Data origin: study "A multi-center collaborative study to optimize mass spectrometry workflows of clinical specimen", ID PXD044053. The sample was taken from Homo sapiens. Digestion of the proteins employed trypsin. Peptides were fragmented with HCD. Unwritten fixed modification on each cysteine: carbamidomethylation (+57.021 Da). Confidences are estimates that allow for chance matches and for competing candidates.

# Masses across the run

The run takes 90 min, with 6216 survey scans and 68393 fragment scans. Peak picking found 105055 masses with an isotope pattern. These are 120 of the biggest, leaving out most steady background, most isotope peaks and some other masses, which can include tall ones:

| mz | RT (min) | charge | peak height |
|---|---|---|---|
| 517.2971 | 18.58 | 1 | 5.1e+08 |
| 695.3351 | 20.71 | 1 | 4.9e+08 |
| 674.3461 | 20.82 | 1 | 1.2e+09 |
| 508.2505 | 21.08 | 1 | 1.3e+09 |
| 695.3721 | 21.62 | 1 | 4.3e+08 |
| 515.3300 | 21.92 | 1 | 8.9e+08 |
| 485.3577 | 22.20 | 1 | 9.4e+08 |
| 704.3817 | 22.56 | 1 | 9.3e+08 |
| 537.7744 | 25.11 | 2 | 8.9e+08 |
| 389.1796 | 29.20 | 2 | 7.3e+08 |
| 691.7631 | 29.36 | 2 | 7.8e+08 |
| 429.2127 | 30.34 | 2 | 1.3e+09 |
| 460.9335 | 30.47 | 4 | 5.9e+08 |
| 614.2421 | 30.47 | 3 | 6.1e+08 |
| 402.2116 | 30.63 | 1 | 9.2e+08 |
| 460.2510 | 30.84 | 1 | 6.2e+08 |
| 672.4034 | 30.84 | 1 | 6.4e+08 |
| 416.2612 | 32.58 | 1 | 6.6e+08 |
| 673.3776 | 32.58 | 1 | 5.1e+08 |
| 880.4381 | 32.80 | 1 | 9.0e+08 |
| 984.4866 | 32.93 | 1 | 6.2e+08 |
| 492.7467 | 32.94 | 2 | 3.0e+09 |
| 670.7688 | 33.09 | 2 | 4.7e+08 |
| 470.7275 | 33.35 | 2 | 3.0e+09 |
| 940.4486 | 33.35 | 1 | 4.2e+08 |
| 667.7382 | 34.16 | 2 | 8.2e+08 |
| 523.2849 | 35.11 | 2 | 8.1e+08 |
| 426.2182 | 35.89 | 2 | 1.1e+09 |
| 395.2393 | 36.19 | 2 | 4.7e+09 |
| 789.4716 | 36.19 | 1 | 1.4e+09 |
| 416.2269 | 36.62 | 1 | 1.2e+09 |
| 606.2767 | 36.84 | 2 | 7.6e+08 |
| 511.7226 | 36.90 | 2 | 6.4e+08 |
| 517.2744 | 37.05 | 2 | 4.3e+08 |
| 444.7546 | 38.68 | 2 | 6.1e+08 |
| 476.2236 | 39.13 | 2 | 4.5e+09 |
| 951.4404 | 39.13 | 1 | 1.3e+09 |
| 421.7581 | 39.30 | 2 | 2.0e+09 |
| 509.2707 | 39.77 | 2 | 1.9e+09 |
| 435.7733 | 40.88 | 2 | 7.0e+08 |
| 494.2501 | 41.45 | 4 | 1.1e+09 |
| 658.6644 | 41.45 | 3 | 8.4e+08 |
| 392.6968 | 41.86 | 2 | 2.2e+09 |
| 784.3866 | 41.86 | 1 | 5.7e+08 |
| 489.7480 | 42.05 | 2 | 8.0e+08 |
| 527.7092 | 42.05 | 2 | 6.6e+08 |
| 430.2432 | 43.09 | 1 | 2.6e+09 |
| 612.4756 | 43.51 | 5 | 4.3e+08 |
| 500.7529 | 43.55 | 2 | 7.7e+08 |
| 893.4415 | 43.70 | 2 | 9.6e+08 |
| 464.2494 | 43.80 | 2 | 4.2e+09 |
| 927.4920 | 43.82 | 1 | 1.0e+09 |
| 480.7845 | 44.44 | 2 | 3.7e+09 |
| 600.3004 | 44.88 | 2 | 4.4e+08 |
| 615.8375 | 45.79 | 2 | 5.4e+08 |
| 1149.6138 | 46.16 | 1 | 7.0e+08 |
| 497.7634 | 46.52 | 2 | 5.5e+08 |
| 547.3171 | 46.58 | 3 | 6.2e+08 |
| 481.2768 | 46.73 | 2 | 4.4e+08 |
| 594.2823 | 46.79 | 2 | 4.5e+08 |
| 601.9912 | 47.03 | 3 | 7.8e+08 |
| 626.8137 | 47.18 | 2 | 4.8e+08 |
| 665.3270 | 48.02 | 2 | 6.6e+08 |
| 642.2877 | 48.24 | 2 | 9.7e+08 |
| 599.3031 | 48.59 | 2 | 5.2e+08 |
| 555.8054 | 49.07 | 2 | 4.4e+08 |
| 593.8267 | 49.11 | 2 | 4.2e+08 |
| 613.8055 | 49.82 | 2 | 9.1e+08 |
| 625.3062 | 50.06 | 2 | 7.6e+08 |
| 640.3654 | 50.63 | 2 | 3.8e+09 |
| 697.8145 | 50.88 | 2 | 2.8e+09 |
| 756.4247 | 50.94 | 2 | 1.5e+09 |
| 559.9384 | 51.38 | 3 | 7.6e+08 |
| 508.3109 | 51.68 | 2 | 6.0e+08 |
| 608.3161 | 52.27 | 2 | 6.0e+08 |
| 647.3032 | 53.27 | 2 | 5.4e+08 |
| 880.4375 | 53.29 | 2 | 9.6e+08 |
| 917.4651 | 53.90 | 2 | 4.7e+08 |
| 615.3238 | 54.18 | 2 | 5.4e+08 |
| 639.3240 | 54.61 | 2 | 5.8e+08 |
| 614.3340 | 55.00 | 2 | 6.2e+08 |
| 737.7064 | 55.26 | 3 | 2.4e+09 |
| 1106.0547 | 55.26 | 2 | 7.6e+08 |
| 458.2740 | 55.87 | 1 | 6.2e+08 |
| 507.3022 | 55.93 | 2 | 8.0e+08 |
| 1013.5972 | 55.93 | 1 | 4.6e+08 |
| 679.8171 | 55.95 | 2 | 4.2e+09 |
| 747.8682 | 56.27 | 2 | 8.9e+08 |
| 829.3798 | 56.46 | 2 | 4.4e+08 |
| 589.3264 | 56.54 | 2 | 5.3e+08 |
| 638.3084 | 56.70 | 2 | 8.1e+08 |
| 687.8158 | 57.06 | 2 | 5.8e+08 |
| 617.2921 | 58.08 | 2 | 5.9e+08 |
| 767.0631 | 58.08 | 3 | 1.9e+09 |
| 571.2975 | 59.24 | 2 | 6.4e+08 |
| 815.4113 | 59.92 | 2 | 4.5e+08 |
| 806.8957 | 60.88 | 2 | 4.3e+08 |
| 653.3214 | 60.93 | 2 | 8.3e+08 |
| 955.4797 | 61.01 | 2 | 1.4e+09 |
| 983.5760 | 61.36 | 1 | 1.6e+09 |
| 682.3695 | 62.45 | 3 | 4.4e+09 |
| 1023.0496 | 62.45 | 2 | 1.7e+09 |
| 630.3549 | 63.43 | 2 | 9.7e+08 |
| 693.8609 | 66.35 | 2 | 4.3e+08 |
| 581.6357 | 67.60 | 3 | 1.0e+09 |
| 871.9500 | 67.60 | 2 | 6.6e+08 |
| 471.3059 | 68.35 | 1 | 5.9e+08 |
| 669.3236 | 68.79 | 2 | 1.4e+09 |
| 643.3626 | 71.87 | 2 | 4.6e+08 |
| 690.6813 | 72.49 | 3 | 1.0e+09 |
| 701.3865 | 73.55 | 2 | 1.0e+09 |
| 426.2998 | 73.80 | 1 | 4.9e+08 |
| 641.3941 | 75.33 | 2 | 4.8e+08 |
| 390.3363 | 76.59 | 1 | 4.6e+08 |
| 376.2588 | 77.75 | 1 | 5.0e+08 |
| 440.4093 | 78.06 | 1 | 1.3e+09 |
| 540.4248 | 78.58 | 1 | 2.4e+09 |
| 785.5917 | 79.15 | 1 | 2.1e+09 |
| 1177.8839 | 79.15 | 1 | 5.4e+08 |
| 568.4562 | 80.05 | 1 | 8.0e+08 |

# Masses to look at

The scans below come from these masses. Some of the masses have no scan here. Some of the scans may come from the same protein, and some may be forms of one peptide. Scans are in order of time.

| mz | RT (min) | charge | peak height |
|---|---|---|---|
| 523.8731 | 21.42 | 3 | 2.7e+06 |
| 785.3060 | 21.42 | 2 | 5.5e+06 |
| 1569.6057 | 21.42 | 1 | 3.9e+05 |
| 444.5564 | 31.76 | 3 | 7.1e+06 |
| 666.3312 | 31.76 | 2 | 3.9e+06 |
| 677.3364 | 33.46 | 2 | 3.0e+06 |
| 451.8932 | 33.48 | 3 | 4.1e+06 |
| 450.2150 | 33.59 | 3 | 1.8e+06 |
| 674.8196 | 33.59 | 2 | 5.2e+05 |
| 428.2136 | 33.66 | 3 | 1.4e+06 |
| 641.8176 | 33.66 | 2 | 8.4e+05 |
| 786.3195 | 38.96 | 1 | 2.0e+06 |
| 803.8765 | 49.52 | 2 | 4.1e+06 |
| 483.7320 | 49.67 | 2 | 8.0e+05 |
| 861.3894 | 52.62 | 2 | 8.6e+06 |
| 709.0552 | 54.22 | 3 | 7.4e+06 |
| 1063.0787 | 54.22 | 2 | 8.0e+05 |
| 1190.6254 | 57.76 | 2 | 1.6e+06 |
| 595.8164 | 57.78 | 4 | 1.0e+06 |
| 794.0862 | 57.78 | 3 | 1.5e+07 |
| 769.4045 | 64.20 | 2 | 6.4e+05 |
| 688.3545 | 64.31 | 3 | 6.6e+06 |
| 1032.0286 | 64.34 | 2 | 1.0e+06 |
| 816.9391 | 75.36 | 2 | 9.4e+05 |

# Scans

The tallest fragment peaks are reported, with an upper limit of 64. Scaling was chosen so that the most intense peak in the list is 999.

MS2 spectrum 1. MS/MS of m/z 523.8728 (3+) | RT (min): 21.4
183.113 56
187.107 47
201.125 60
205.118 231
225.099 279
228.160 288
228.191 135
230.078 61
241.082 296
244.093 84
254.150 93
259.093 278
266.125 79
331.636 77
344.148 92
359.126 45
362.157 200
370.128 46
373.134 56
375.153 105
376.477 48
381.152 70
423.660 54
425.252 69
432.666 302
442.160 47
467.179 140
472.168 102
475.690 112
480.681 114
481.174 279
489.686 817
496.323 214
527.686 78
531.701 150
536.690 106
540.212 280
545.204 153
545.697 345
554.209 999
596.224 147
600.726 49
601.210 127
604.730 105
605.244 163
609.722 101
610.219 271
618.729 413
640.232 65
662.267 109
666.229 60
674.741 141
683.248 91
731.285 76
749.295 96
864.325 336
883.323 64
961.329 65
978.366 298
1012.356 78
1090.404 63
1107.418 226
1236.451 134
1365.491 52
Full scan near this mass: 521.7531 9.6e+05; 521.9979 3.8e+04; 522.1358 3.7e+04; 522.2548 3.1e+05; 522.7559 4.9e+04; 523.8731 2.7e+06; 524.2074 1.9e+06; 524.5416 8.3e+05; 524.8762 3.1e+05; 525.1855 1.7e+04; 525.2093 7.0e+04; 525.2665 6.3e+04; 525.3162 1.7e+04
Putative IDs:
  SHHQDGSDNEEEVS, probability 0.99
Protein: Proenkephalin-A (PENK, P01210)
Annotated peaks: [(205.118, "y2"), (225.099, "b2"), (362.157, "b3"), (605.244, "b5"), (662.267, "b6"), (331.636, "b6^2+"), (749.295, "b7"), (375.153, "b7^2+"), (864.325, "b8"), (432.666, "b8^2+"), (978.366, "b9"), (489.686, "b9^2+"), (1107.418, "b10"), (554.209, "b10^2+"), (1236.451, "b11"), (618.729, "b11^2+"), (1365.491, "b12"), (683.248, "b12^2+"), (187.107, "y2-H2O"), (344.148, "b3-H2O"), (731.285, "b7-H2O"), (423.660, "b8-H2O^2+"), (480.681, "b9-H2O^2+"), (481.174, "b9-NH3^2+"), (545.204, "b10-H2O^2+"), (545.697, "b10-NH3^2+"), (609.722, "b11-H2O^2+"), (610.219, "b11-NH3^2+"), (674.741, "b12-NH3^2+"), (230.078, "int. DN"), (241.082, "int. EE-H2O"), (244.093, "int. QD"), (259.093, "int. EE"), (266.125, "int. HQ"), (373.134, "int. NEE"), (381.152, "int. HQD")]

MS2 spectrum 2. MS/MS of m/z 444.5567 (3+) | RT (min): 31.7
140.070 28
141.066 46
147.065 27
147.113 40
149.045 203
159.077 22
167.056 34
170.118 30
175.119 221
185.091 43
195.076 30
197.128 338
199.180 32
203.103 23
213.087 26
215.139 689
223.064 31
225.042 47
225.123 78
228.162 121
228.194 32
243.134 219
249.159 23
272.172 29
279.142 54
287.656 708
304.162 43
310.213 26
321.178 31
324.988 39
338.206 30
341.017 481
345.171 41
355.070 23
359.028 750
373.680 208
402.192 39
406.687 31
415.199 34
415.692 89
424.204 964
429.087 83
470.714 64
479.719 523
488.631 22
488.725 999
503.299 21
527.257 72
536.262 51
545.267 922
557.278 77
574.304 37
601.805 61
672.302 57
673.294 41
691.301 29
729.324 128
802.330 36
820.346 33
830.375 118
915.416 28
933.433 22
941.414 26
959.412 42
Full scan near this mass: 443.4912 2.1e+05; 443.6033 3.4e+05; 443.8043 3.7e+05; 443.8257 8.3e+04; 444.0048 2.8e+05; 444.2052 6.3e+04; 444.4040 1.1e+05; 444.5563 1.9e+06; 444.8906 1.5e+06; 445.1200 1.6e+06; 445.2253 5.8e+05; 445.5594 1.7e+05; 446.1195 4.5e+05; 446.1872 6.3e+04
Putative IDs:
  ELLETGDNRER, probability 0.99
Protein: Proenkephalin-A (PENK, P01210)
Annotated peaks: [(175.119, "y1"), (304.162, "y2"), (574.304, "y4"), (287.656, "y4^2+"), (345.171, "y5^2+"), (373.680, "y6^2+"), (424.204, "y7^2+"), (488.725, "y8^2+"), (545.267, "y9^2+"), (601.805, "y10^2+"), (243.134, "b2"), (557.278, "y4-NH3"), (279.142, "y4-NH3^2+"), (672.302, "y5-NH3"), (729.324, "y6-NH3"), (830.375, "y7-NH3"), (415.199, "y7-H2O^2+"), (415.692, "y7-NH3^2+"), (959.412, "y8-NH3"), (479.719, "y8-H2O^2+"), (536.262, "y9-H2O^2+"), (225.123, "b2-H2O"), (338.206, "b3-H2O"), (215.139, "a2"), (141.066, "int. TG-H2O"), (159.077, "int. TG")]

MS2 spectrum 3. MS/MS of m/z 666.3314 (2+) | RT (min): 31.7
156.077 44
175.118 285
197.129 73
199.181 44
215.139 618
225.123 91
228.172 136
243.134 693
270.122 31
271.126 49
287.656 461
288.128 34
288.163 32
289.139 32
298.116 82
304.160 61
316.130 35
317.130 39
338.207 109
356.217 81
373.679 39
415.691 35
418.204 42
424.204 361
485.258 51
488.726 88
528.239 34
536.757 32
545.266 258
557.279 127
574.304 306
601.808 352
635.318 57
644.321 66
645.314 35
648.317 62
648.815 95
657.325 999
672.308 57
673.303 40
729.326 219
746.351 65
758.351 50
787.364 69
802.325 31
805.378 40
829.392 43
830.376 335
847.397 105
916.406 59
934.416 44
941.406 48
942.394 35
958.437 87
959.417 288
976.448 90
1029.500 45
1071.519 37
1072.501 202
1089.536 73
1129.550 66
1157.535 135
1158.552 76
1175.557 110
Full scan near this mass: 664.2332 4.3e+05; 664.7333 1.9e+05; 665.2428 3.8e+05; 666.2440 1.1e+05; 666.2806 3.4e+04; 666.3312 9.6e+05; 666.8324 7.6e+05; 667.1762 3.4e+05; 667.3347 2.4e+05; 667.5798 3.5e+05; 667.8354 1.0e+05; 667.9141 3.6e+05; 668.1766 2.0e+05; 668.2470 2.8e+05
Same neutral mass as scan 2, in a different charge state and at about the same time. The peaks in common include that scan's y1, y2, y4, y6^2+, y7^2+, y8^2+, y9^2+ and y10^2+.
Putative IDs:
  ELLETGDNRER, probability 0.99
Protein: Proenkephalin-A (PENK, P01210)
Annotated peaks: [(175.118, "y1"), (304.160, "y2"), (574.304, "y4"), (746.351, "y6"), (373.679, "y6^2+"), (847.397, "y7"), (424.204, "y7^2+"), (976.448, "y8"), (488.726, "y8^2+"), (545.266, "y9^2+"), (601.808, "y10^2+"), (243.134, "b2"), (356.217, "b3"), (485.258, "b4"), (758.351, "b7"), (1157.535, "b10"), (557.279, "y4-NH3"), (672.308, "y5-NH3"), (729.326, "y6-NH3"), (829.392, "y7-H2O"), (830.376, "y7-NH3"), (415.691, "y7-NH3^2+"), (958.437, "y8-H2O"), (959.417, "y8-NH3"), (1071.519, "y9-H2O"), (1072.501, "y9-NH3"), (536.757, "y9-NH3^2+"), (225.123, "b2-H2O"), (338.207, "b3-H2O"), (215.139, "a2"), (1129.550, "a10"), (657.325, "p-H2O^2+")]

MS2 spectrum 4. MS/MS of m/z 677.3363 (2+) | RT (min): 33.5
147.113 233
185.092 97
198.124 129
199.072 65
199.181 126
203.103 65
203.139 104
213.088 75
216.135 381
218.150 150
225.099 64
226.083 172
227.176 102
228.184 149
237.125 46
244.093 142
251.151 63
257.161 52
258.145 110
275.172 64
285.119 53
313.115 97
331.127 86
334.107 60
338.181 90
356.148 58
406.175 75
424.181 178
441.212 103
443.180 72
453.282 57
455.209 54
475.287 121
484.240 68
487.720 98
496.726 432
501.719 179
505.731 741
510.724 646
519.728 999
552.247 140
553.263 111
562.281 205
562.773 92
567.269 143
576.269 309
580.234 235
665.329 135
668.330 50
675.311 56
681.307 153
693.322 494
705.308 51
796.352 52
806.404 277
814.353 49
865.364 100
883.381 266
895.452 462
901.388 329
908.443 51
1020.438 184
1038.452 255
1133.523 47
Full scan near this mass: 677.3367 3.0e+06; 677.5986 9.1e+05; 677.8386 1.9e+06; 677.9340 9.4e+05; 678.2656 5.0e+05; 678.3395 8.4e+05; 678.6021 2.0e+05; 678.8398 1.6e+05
Putative IDs:
  ENSKPEESHLLA, probability 0.99
Protein: Proenkephalin-A (PENK, P01210)
Annotated peaks: [(203.139, "y2"), (453.282, "y4"), (895.452, "y8"), (244.093, "b2"), (331.127, "b3"), (814.353, "b7"), (901.388, "b8"), (1038.452, "b9"), (519.728, "b9^2+"), (576.269, "b10^2+"), (226.083, "b2-H2O"), (313.115, "b3-H2O"), (441.212, "b4-H2O"), (796.352, "b7-H2O"), (883.381, "b8-H2O"), (1020.438, "b9-H2O"), (510.724, "b9-H2O^2+"), (1133.523, "b10-H2O"), (567.269, "b10-H2O^2+"), (668.330, "p-H2O^2+"), (198.124, "int. SK-H2O"), (199.181, "int. LL-CO"), (216.135, "int. SK"), (225.099, "int. SH"), (227.176, "int. LL"), (251.151, "int. HL"), (338.181, "int. SHL"), (356.148, "int. PEE"), (443.180, "int. PEES"), (484.240, "int. KPEE"), (580.234, "int. PEESH"), (693.322, "int. PEESHL")]

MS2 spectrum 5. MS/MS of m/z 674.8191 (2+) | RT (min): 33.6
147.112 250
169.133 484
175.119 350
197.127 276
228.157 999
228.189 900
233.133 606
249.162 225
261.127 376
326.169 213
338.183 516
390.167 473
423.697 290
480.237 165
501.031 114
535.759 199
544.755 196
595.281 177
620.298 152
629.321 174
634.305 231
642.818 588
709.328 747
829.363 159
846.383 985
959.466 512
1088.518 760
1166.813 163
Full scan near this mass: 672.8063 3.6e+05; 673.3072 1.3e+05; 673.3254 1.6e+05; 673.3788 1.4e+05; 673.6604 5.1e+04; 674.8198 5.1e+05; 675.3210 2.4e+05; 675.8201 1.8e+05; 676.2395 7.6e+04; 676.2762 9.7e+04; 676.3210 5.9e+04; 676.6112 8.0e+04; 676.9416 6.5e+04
Putative IDs:
  M[+15.9949]IELHNQEYR, probability 0.99
Protein: Procathepsin L (CTSL, P07711)
Annotated peaks: [(175.119, "y1"), (338.183, "y2"), (595.281, "y4"), (709.328, "y5"), (846.383, "y6"), (423.697, "y6^2+"), (959.466, "y7"), (480.237, "y7^2+"), (1088.518, "y8"), (544.755, "y8^2+"), (261.127, "b2"), (390.167, "b3"), (829.363, "y6-NH3"), (535.759, "y8-H2O^2+"), (197.127, "b2-CH4SO"), (326.169, "b3-CH4SO"), (233.133, "a2"), (642.818, "p-CH4SO^2+")]

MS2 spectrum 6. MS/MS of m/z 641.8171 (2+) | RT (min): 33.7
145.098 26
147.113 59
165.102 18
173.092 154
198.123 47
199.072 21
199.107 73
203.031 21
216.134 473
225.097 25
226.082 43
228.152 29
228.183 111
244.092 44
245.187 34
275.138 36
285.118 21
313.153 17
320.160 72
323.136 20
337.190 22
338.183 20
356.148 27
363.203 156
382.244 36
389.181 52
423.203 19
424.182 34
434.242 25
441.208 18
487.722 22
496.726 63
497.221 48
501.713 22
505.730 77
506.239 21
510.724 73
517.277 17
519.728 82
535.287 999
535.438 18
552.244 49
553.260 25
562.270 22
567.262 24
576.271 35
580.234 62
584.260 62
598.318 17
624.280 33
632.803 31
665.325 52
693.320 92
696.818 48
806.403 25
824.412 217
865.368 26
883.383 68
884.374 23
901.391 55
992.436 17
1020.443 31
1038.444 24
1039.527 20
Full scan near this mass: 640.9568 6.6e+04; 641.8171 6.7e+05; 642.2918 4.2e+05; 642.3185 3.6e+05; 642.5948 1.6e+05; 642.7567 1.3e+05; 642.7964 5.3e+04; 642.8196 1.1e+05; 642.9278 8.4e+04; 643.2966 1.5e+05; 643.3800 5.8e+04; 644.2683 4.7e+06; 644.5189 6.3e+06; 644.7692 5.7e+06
Against scan 4, this peptide measures about 71.04 Da lighter. Recurring here: scan 4's b2, b8, b9, b9^2+ and b10^2+. Moved by the same mass: scan 4's y4 to 382.244 (y3 here), y8 to 824.412 (y7 here).
Putative IDs:
  ENSKPEESHLL, probability 0.99
Protein: Proenkephalin-A (PENK, P01210)
Annotated peaks: [(245.187, "y2"), (382.244, "y3"), (598.318, "y5"), (824.412, "y7"), (1039.527, "y9"), (244.092, "b2"), (901.391, "b8"), (1038.444, "b9"), (519.728, "b9^2+"), (576.271, "b10^2+"), (806.403, "y7-H2O"), (226.082, "b2-H2O"), (441.208, "b4-H2O"), (883.383, "b8-H2O"), (884.374, "b8-NH3"), (1020.443, "b9-H2O"), (510.724, "b9-H2O^2+"), (567.262, "b10-H2O^2+"), (632.803, "p-H2O^2+"), (338.183, "int. SHL"), (580.234, "int. PEESH"), (693.320, "int. PEESHL")]

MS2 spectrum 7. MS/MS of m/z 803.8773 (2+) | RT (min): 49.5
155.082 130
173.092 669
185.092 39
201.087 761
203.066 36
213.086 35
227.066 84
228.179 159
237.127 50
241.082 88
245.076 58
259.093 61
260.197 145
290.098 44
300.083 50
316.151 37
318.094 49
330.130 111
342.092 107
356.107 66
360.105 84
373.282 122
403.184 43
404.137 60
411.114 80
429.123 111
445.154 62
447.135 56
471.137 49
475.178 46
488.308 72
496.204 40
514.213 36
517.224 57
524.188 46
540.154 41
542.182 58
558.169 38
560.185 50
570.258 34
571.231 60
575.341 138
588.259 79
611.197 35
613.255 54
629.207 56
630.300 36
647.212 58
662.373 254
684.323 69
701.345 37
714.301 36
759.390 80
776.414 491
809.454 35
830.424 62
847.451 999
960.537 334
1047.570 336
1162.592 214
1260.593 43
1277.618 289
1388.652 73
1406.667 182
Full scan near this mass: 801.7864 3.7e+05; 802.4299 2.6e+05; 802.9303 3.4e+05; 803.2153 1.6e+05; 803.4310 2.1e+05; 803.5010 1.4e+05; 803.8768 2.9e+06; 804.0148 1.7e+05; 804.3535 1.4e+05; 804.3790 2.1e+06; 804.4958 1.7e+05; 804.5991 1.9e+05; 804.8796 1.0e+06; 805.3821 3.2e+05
Putative IDs:
  AEEDDSLANSSDLLK, probability 0.99
Protein: Proenkephalin-A (PENK, P01210)
Annotated peaks: [(260.197, "y2"), (373.282, "y3"), (488.308, "y4"), (575.341, "y5"), (662.373, "y6"), (776.414, "y7"), (847.451, "y8"), (960.537, "y9"), (1047.570, "y10"), (1162.592, "y11"), (1277.618, "y12"), (1406.667, "y13"), (201.087, "b2"), (330.130, "b3"), (445.154, "b4"), (560.185, "b5"), (647.212, "b6"), (759.390, "y7-NH3"), (830.424, "y8-NH3"), (1260.593, "y12-NH3"), (630.300, "y12-H2O^2+"), (1388.652, "y13-H2O"), (629.207, "b6-H2O"), (173.092, "a2"), (203.066, "int. DS"), (227.066, "int. ED-H2O"), (241.082, "int. EE-H2O"), (245.076, "int. ED"), (259.093, "int. EE"), (290.098, "int. SSD"), (300.083, "int. DDS-H2O"), (316.151, "int. DSL"), (318.094, "int. DDS"), (342.092, "int. EDD-H2O"), (360.105, "int. EDD"), (403.184, "int. SSDL"), (447.135, "int. EDDS")]

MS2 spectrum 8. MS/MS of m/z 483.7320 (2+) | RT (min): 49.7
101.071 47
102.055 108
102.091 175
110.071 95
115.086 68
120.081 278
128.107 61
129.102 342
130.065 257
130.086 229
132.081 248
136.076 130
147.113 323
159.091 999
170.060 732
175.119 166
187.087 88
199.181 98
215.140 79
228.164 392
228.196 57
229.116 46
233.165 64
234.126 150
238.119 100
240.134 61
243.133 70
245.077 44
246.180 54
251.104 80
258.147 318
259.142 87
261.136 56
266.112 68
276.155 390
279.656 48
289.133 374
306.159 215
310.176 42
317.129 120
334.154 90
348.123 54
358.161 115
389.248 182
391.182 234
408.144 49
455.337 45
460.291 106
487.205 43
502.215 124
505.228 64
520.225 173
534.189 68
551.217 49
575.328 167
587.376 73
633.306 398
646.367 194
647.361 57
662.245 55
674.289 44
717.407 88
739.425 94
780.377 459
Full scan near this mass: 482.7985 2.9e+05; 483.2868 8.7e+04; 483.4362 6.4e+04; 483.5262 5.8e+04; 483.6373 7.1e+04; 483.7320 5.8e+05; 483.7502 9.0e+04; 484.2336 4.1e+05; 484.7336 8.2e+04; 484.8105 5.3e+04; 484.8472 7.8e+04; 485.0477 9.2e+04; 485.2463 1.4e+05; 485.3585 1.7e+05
Putative IDs:
  WFLEDEK, probability 0.99
Protein: Transcobalamin-2 (TCN2, P20062)
Annotated peaks: [(147.113, "y1"), (276.155, "y2"), (391.182, "y3"), (520.225, "y4"), (633.306, "y5"), (780.377, "y6"), (334.154, "b2"), (129.102, "y1-H2O"), (130.086, "y1-NH3"), (258.147, "y2-H2O"), (502.215, "y4-H2O"), (306.159, "a2"), (215.140, "int. LE-CO"), (243.133, "int. LE"), (245.077, "int. ED"), (358.161, "int. LED"), (487.205, "int. LEDE"), (505.228, "int. FLED"), (102.055, "E immonium"), (120.081, "F immonium"), (159.091, "W immonium")]
Further peaks fit a co-eluting peptide: AEM[+15.9949]ADQAAAWLTR/3 at m/z 483.90, with y1 175.119, b3 348.123, y3 389.248, b5 534.189, y4 575.328, y5 646.367, b6 662.245, y6 717.407

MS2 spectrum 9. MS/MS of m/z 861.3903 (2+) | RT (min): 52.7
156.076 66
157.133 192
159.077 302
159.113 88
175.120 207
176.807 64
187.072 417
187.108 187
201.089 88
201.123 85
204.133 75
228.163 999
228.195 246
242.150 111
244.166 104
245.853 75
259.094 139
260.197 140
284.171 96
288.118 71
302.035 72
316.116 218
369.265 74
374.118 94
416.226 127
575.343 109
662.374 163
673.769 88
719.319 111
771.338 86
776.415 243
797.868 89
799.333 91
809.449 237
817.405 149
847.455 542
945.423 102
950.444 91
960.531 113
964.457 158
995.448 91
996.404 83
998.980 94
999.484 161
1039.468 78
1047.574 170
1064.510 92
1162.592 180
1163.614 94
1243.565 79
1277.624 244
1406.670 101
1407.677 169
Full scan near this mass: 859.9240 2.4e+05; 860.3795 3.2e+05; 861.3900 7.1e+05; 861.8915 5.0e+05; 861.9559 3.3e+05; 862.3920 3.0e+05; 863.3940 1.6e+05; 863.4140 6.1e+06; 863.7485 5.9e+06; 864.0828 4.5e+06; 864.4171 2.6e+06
Compared with scan 7, the neutral mass is about 115.03 Da heavier. The peaks in common include scan 7's y6, y7, y8, y9, y10, y11, y12 and y13. Moved by the same mass: scan 7's b2 to 316.116 (b3 here).
Putative IDs:
  DAEEDDSLANSSDLLK, probability 0.99
Protein: Proenkephalin-A (PENK, P01210)
Annotated peaks: [(260.197, "y2"), (575.343, "y5"), (662.374, "y6"), (776.415, "y7"), (847.455, "y8"), (960.531, "y9"), (1047.574, "y10"), (1162.592, "y11"), (1277.624, "y12"), (1406.670, "y13"), (187.072, "b2"), (316.116, "b3"), (159.077, "a2"), (288.118, "a3"), (374.118, "int. EED"), (1407.677, "y13 isotope")]

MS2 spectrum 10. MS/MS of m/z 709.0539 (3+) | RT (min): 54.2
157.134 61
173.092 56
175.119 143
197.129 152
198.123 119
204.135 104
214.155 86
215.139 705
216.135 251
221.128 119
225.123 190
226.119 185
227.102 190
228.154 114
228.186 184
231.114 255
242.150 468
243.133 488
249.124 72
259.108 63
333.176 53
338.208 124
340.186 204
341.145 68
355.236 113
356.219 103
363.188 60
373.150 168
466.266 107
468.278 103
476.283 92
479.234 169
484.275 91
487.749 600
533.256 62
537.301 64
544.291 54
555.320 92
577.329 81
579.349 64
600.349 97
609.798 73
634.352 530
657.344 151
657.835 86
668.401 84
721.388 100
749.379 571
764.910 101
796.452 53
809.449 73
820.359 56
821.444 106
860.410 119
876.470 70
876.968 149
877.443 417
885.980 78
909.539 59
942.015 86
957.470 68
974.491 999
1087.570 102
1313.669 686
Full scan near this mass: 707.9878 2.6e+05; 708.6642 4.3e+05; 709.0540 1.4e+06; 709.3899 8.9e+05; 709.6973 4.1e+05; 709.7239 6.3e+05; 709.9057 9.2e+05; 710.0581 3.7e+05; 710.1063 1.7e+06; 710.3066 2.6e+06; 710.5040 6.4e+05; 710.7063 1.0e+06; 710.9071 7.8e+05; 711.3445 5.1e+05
Putative IDs:
  ELLQLSKPELPQDGTSTLR, probability 0.99
Protein: Proenkephalin-A (PENK, P01210)
Annotated peaks: [(175.119, "y1"), (476.283, "y4"), (577.329, "y5"), (634.352, "y6"), (749.379, "y7"), (877.443, "y8"), (974.491, "y9"), (487.749, "y9^2+"), (1087.570, "y10"), (544.291, "y10^2+"), (1313.669, "y12"), (657.344, "y12^2+"), (721.388, "y13^2+"), (821.444, "y15^2+"), (942.015, "y17^2+"), (243.133, "b2"), (356.219, "b3"), (484.275, "b4"), (909.539, "b8"), (860.410, "y8-NH3"), (957.470, "y9-NH3"), (479.234, "y9-NH3^2+"), (876.470, "y16-H2O^2+"), (876.968, "y16-NH3^2+"), (225.123, "b2-H2O"), (338.208, "b3-H2O"), (466.266, "b4-H2O"), (579.349, "b5-H2O"), (215.139, "a2"), (198.123, "int. PQ-CO"), (214.155, "int. LQ-CO"), (216.135, "int. SK"), (226.119, "int. PQ"), (227.102, "int. PE"), (242.150, "int. LQ"), (340.186, "int. PEL"), (341.145, "int. PQD"), (355.236, "int. LLQ")]

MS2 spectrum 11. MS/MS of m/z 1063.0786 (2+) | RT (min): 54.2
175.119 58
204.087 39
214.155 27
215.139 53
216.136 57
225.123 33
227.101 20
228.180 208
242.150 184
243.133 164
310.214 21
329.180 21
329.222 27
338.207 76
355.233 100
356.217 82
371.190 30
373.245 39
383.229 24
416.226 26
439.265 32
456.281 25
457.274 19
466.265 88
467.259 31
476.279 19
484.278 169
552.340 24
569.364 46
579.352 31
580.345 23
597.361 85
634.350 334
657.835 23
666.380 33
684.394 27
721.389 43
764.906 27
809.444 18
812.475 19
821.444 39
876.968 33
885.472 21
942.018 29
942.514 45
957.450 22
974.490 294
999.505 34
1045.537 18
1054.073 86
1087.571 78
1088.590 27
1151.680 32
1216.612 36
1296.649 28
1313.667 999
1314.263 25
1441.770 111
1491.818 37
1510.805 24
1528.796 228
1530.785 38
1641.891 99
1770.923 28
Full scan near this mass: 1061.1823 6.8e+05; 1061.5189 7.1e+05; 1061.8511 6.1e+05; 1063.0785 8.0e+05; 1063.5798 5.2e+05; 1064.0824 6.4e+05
The same neutral mass as scan 10, at another charge and at about the same time. The peaks in common include that scan's y4, y6, y9, y10, y12, y13^2+, y15^2+ and y17^2+.
Putative IDs:
  ELLQLSKPELPQDGTSTLR, probability 0.99
Protein: Proenkephalin-A (PENK, P01210)
Annotated peaks: [(175.119, "y1"), (476.279, "y4"), (634.350, "y6"), (974.490, "y9"), (1087.571, "y10"), (1216.612, "y11"), (1313.667, "y12"), (1441.770, "y13"), (721.389, "y13^2+"), (1528.796, "y14"), (764.906, "y14^2+"), (1641.891, "y15"), (821.444, "y15^2+"), (885.472, "y16^2+"), (942.018, "y17^2+"), (243.133, "b2"), (356.217, "b3"), (484.278, "b4"), (597.361, "b5"), (684.394, "b6"), (812.475, "b7"), (1151.680, "b10"), (1491.818, "b13"), (957.450, "y9-NH3"), (1296.649, "y12-NH3"), (1510.805, "y14-H2O"), (876.968, "y16-NH3^2+"), (225.123, "b2-H2O"), (338.207, "b3-H2O"), (466.265, "b4-H2O"), (467.259, "b4-NH3"), (579.352, "b5-H2O"), (580.345, "b5-NH3"), (666.380, "b6-H2O"), (215.139, "a2"), (456.281, "a4"), (569.364, "a5"), (1054.073, "p-H2O^2+"), (214.155, "int. LQ-CO"), (216.136, "int. SK"), (227.101, "int. PE"), (242.150, "int. LQ"), (329.180, "int. QLS"), (355.233, "int. LLQ"), (457.274, "int. QLSK"), (942.514, "y17^2+ isotope")]

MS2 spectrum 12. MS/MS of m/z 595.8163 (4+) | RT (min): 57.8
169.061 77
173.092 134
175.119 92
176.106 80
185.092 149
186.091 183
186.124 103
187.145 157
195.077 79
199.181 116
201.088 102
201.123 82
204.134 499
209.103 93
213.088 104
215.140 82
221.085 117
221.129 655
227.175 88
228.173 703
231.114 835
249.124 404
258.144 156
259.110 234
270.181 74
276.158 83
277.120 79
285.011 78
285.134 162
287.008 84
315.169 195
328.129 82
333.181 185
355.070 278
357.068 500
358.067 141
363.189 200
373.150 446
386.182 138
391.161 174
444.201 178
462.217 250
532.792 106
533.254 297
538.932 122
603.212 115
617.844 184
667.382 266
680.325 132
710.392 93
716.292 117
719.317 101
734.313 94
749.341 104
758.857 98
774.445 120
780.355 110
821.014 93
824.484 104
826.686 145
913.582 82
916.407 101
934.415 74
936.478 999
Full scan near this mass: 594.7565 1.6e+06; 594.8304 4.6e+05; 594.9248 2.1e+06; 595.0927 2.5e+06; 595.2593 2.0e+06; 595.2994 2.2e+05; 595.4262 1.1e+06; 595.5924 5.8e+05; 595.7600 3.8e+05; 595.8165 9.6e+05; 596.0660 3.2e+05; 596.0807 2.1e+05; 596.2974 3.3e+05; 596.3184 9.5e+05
Putative IDs:
  EASM[+15.9949]EGIVTIVGLKPETTYAVR, probability 0.90
Protein: Neural cell adhesion molecule 1 (NCAM1, P13591)
Annotated peaks: [(175.119, "y1"), (710.392, "y6"), (936.478, "y8"), (532.792, "y9^2+"), (617.844, "y11^2+"), (667.382, "y12^2+"), (774.445, "y14^2+"), (201.088, "b2"), (734.313, "b7"), (934.415, "b9"), (603.212, "b6-H2O"), (716.292, "b7-H2O"), (916.407, "b9-H2O"), (173.092, "a2"), (270.181, "int. GIV")]

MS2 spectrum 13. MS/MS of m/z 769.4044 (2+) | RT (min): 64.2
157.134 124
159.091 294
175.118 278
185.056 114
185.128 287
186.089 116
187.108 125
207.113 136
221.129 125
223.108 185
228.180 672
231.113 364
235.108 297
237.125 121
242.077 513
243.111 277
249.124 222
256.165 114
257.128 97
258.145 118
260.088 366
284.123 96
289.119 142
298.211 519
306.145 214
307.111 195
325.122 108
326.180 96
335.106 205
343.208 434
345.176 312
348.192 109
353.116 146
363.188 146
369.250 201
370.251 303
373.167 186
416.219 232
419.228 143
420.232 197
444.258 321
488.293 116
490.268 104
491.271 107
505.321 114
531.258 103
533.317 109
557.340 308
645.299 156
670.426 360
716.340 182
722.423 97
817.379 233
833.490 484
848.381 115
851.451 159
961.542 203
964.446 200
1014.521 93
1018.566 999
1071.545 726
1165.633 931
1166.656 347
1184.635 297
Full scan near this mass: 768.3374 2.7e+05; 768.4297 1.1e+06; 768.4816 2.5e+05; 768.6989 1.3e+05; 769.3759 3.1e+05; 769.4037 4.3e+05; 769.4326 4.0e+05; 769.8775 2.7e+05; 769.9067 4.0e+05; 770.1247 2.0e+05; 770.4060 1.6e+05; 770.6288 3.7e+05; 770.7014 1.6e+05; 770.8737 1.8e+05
Putative IDs:
  DSGLFGQYLLTPAR, probability 0.99
Protein: Follistatin-related protein 4 (FSTL4, Q6MZW2)
Annotated peaks: [(175.118, "y1"), (343.208, "y3"), (444.258, "y4"), (557.340, "y5"), (670.426, "y6"), (833.490, "y7"), (961.542, "y8"), (1018.566, "y9"), (1165.633, "y10"), (260.088, "b3"), (373.167, "b4"), (326.180, "y3-NH3"), (185.056, "b2-H2O"), (242.077, "b3-H2O"), (964.446, "b9-NH3"), (345.176, "a4"), (258.145, "int. SGL")]

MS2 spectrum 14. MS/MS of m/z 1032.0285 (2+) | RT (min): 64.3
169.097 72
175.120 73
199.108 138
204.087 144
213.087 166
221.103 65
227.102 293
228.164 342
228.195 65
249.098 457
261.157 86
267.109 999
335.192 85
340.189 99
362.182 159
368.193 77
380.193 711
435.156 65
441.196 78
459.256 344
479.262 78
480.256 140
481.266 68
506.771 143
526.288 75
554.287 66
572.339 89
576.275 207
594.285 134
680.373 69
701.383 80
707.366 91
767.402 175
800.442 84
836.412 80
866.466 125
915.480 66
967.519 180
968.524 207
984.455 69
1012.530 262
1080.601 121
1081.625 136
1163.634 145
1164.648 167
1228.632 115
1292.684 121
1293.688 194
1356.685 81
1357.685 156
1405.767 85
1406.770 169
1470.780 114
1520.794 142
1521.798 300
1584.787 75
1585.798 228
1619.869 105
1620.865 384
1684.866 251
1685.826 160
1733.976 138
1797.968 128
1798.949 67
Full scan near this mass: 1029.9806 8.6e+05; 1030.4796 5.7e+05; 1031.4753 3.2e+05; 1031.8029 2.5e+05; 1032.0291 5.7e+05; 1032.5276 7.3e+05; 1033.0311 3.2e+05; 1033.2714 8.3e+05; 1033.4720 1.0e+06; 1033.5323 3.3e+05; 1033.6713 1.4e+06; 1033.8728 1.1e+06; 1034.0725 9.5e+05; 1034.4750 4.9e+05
Putative IDs:
  EHIVDLEM[+15.9949]LTVSSIGTFR, probability 0.99
Protein: EGF-containing fibulin-like extracellular matrix protein 1 (EFEMP1, Q12805)
Annotated peaks: [(175.120, "y1"), (480.256, "y4"), (680.373, "y6"), (767.402, "y7"), (866.466, "y8"), (967.519, "y9"), (1080.601, "y10"), (1356.685, "y12"), (1584.787, "y14"), (267.109, "b2"), (380.193, "b3"), (479.262, "b4"), (594.285, "b5"), (707.366, "b6"), (836.412, "b7"), (1163.634, "y11-CH4SO"), (1292.684, "y12-CH4SO"), (1405.767, "y13-CH4SO"), (1520.794, "y14-CH4SO"), (1619.869, "y15-CH4SO"), (249.098, "b2-H2O"), (362.182, "b3-H2O"), (576.275, "b5-H2O"), (968.524, "y9 isotope")]

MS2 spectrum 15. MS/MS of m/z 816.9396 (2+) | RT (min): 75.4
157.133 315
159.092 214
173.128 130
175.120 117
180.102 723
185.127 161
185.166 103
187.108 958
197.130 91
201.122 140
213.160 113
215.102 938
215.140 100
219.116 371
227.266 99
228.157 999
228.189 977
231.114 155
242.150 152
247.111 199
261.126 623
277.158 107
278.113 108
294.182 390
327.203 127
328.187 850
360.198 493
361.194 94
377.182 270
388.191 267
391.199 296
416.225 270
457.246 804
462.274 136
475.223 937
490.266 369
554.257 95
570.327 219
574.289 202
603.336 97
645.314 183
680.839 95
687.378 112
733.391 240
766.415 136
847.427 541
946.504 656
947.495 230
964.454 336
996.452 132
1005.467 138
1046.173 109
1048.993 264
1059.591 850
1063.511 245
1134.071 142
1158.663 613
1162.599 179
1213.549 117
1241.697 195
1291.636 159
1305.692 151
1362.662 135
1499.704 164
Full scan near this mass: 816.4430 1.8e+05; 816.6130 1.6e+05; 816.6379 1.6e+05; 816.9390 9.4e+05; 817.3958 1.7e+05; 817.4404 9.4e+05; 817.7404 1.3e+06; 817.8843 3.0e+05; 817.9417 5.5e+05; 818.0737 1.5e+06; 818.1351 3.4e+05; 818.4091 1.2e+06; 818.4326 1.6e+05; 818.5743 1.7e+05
Putative IDs:
  DVLM[+15.9949]VLVNYIYFK, probability 0.99
Protein: Kallistatin (SERPINA4, P29622)
Annotated peaks: [(294.182, "y2"), (457.246, "y3"), (570.327, "y4"), (733.391, "y5"), (847.427, "y6"), (946.504, "y7"), (1059.591, "y8"), (1158.663, "y9"), (1305.692, "y10"), (215.102, "b2"), (328.187, "b3"), (475.223, "b4"), (574.289, "b5"), (687.378, "b6"), (277.158, "y2-NH3"), (1241.697, "y10-CH4SO"), (187.108, "a2"), (185.166, "int. VL-CO"), (213.160, "int. VL"), (219.116, "int. M[+15.9949]V-CO"), (247.111, "int. M[+15.9949]V"), (261.126, "int. LM[+15.9949]"), (278.113, "int. NY"), (327.203, "int. LVN"), (360.198, "int. VLM[+15.9949]"), (377.182, "int. VNY"), (391.199, "int. NYI"), (490.266, "int. LVNY"), (554.257, "int. NYIY")]
Further peaks fit a co-eluting peptide: ALGISPFHEHAEVVFTANDSGPR/3 at m/z 817.74, with y1 175.120, b2 185.127, b3 242.150, y4 416.225, y9 964.454, y10 1063.511, y12 1291.636, y13 1362.662

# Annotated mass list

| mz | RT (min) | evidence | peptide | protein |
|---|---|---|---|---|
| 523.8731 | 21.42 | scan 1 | SHHQDGSDNEEEVS | PENK |
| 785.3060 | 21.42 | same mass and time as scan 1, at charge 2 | SHHQDGSDNEEEVS | PENK |
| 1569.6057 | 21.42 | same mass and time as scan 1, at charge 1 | SHHQDGSDNEEEVS | PENK |
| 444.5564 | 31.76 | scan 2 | ELLETGDNRER | PENK |
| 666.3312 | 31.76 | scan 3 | ELLETGDNRER | PENK |
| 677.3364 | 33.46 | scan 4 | ENSKPEESHLLA | PENK |
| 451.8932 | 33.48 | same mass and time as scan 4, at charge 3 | ENSKPEESHLLA | PENK |
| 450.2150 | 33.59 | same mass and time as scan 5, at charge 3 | M[+15.9949]IELHNQEYR | CTSL |
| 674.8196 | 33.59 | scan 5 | M[+15.9949]IELHNQEYR | CTSL |
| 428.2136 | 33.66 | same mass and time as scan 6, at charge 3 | ENSKPEESHLL | PENK |
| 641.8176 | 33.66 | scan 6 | ENSKPEESHLL | PENK |
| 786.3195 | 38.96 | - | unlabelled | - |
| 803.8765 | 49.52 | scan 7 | AEEDDSLANSSDLLK | PENK |
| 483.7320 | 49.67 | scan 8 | WFLEDEK | TCN2 |
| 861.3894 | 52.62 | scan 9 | DAEEDDSLANSSDLLK | PENK |
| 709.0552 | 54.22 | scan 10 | ELLQLSKPELPQDGTSTLR | PENK |
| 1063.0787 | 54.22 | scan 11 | ELLQLSKPELPQDGTSTLR | PENK |
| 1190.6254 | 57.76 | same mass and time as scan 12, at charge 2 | EASM[+15.9949]EGIVTIVGLKPETTYAVR | NCAM1 |
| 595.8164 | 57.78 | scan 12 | EASM[+15.9949]EGIVTIVGLKPETTYAVR | NCAM1 |
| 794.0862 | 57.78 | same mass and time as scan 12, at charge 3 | EASM[+15.9949]EGIVTIVGLKPETTYAVR | NCAM1 |
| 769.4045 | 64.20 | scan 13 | DSGLFGQYLLTPAR | FSTL4 |
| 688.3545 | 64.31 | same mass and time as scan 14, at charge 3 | EHIVDLEM[+15.9949]LTVSSIGTFR | EFEMP1 |
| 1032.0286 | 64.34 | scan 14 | EHIVDLEM[+15.9949]LTVSSIGTFR | EFEMP1 |
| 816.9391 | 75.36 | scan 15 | DVLM[+15.9949]VLVNYIYFK | SERPINA4 |

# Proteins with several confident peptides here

- Scans 1, 2, 3, 4, 6, 7, 9, 10 and 11: 7 peptides of Proenkephalin-A (PENK, P01210). These scans cover residues 67-97 and 143-183 of its 267 residues.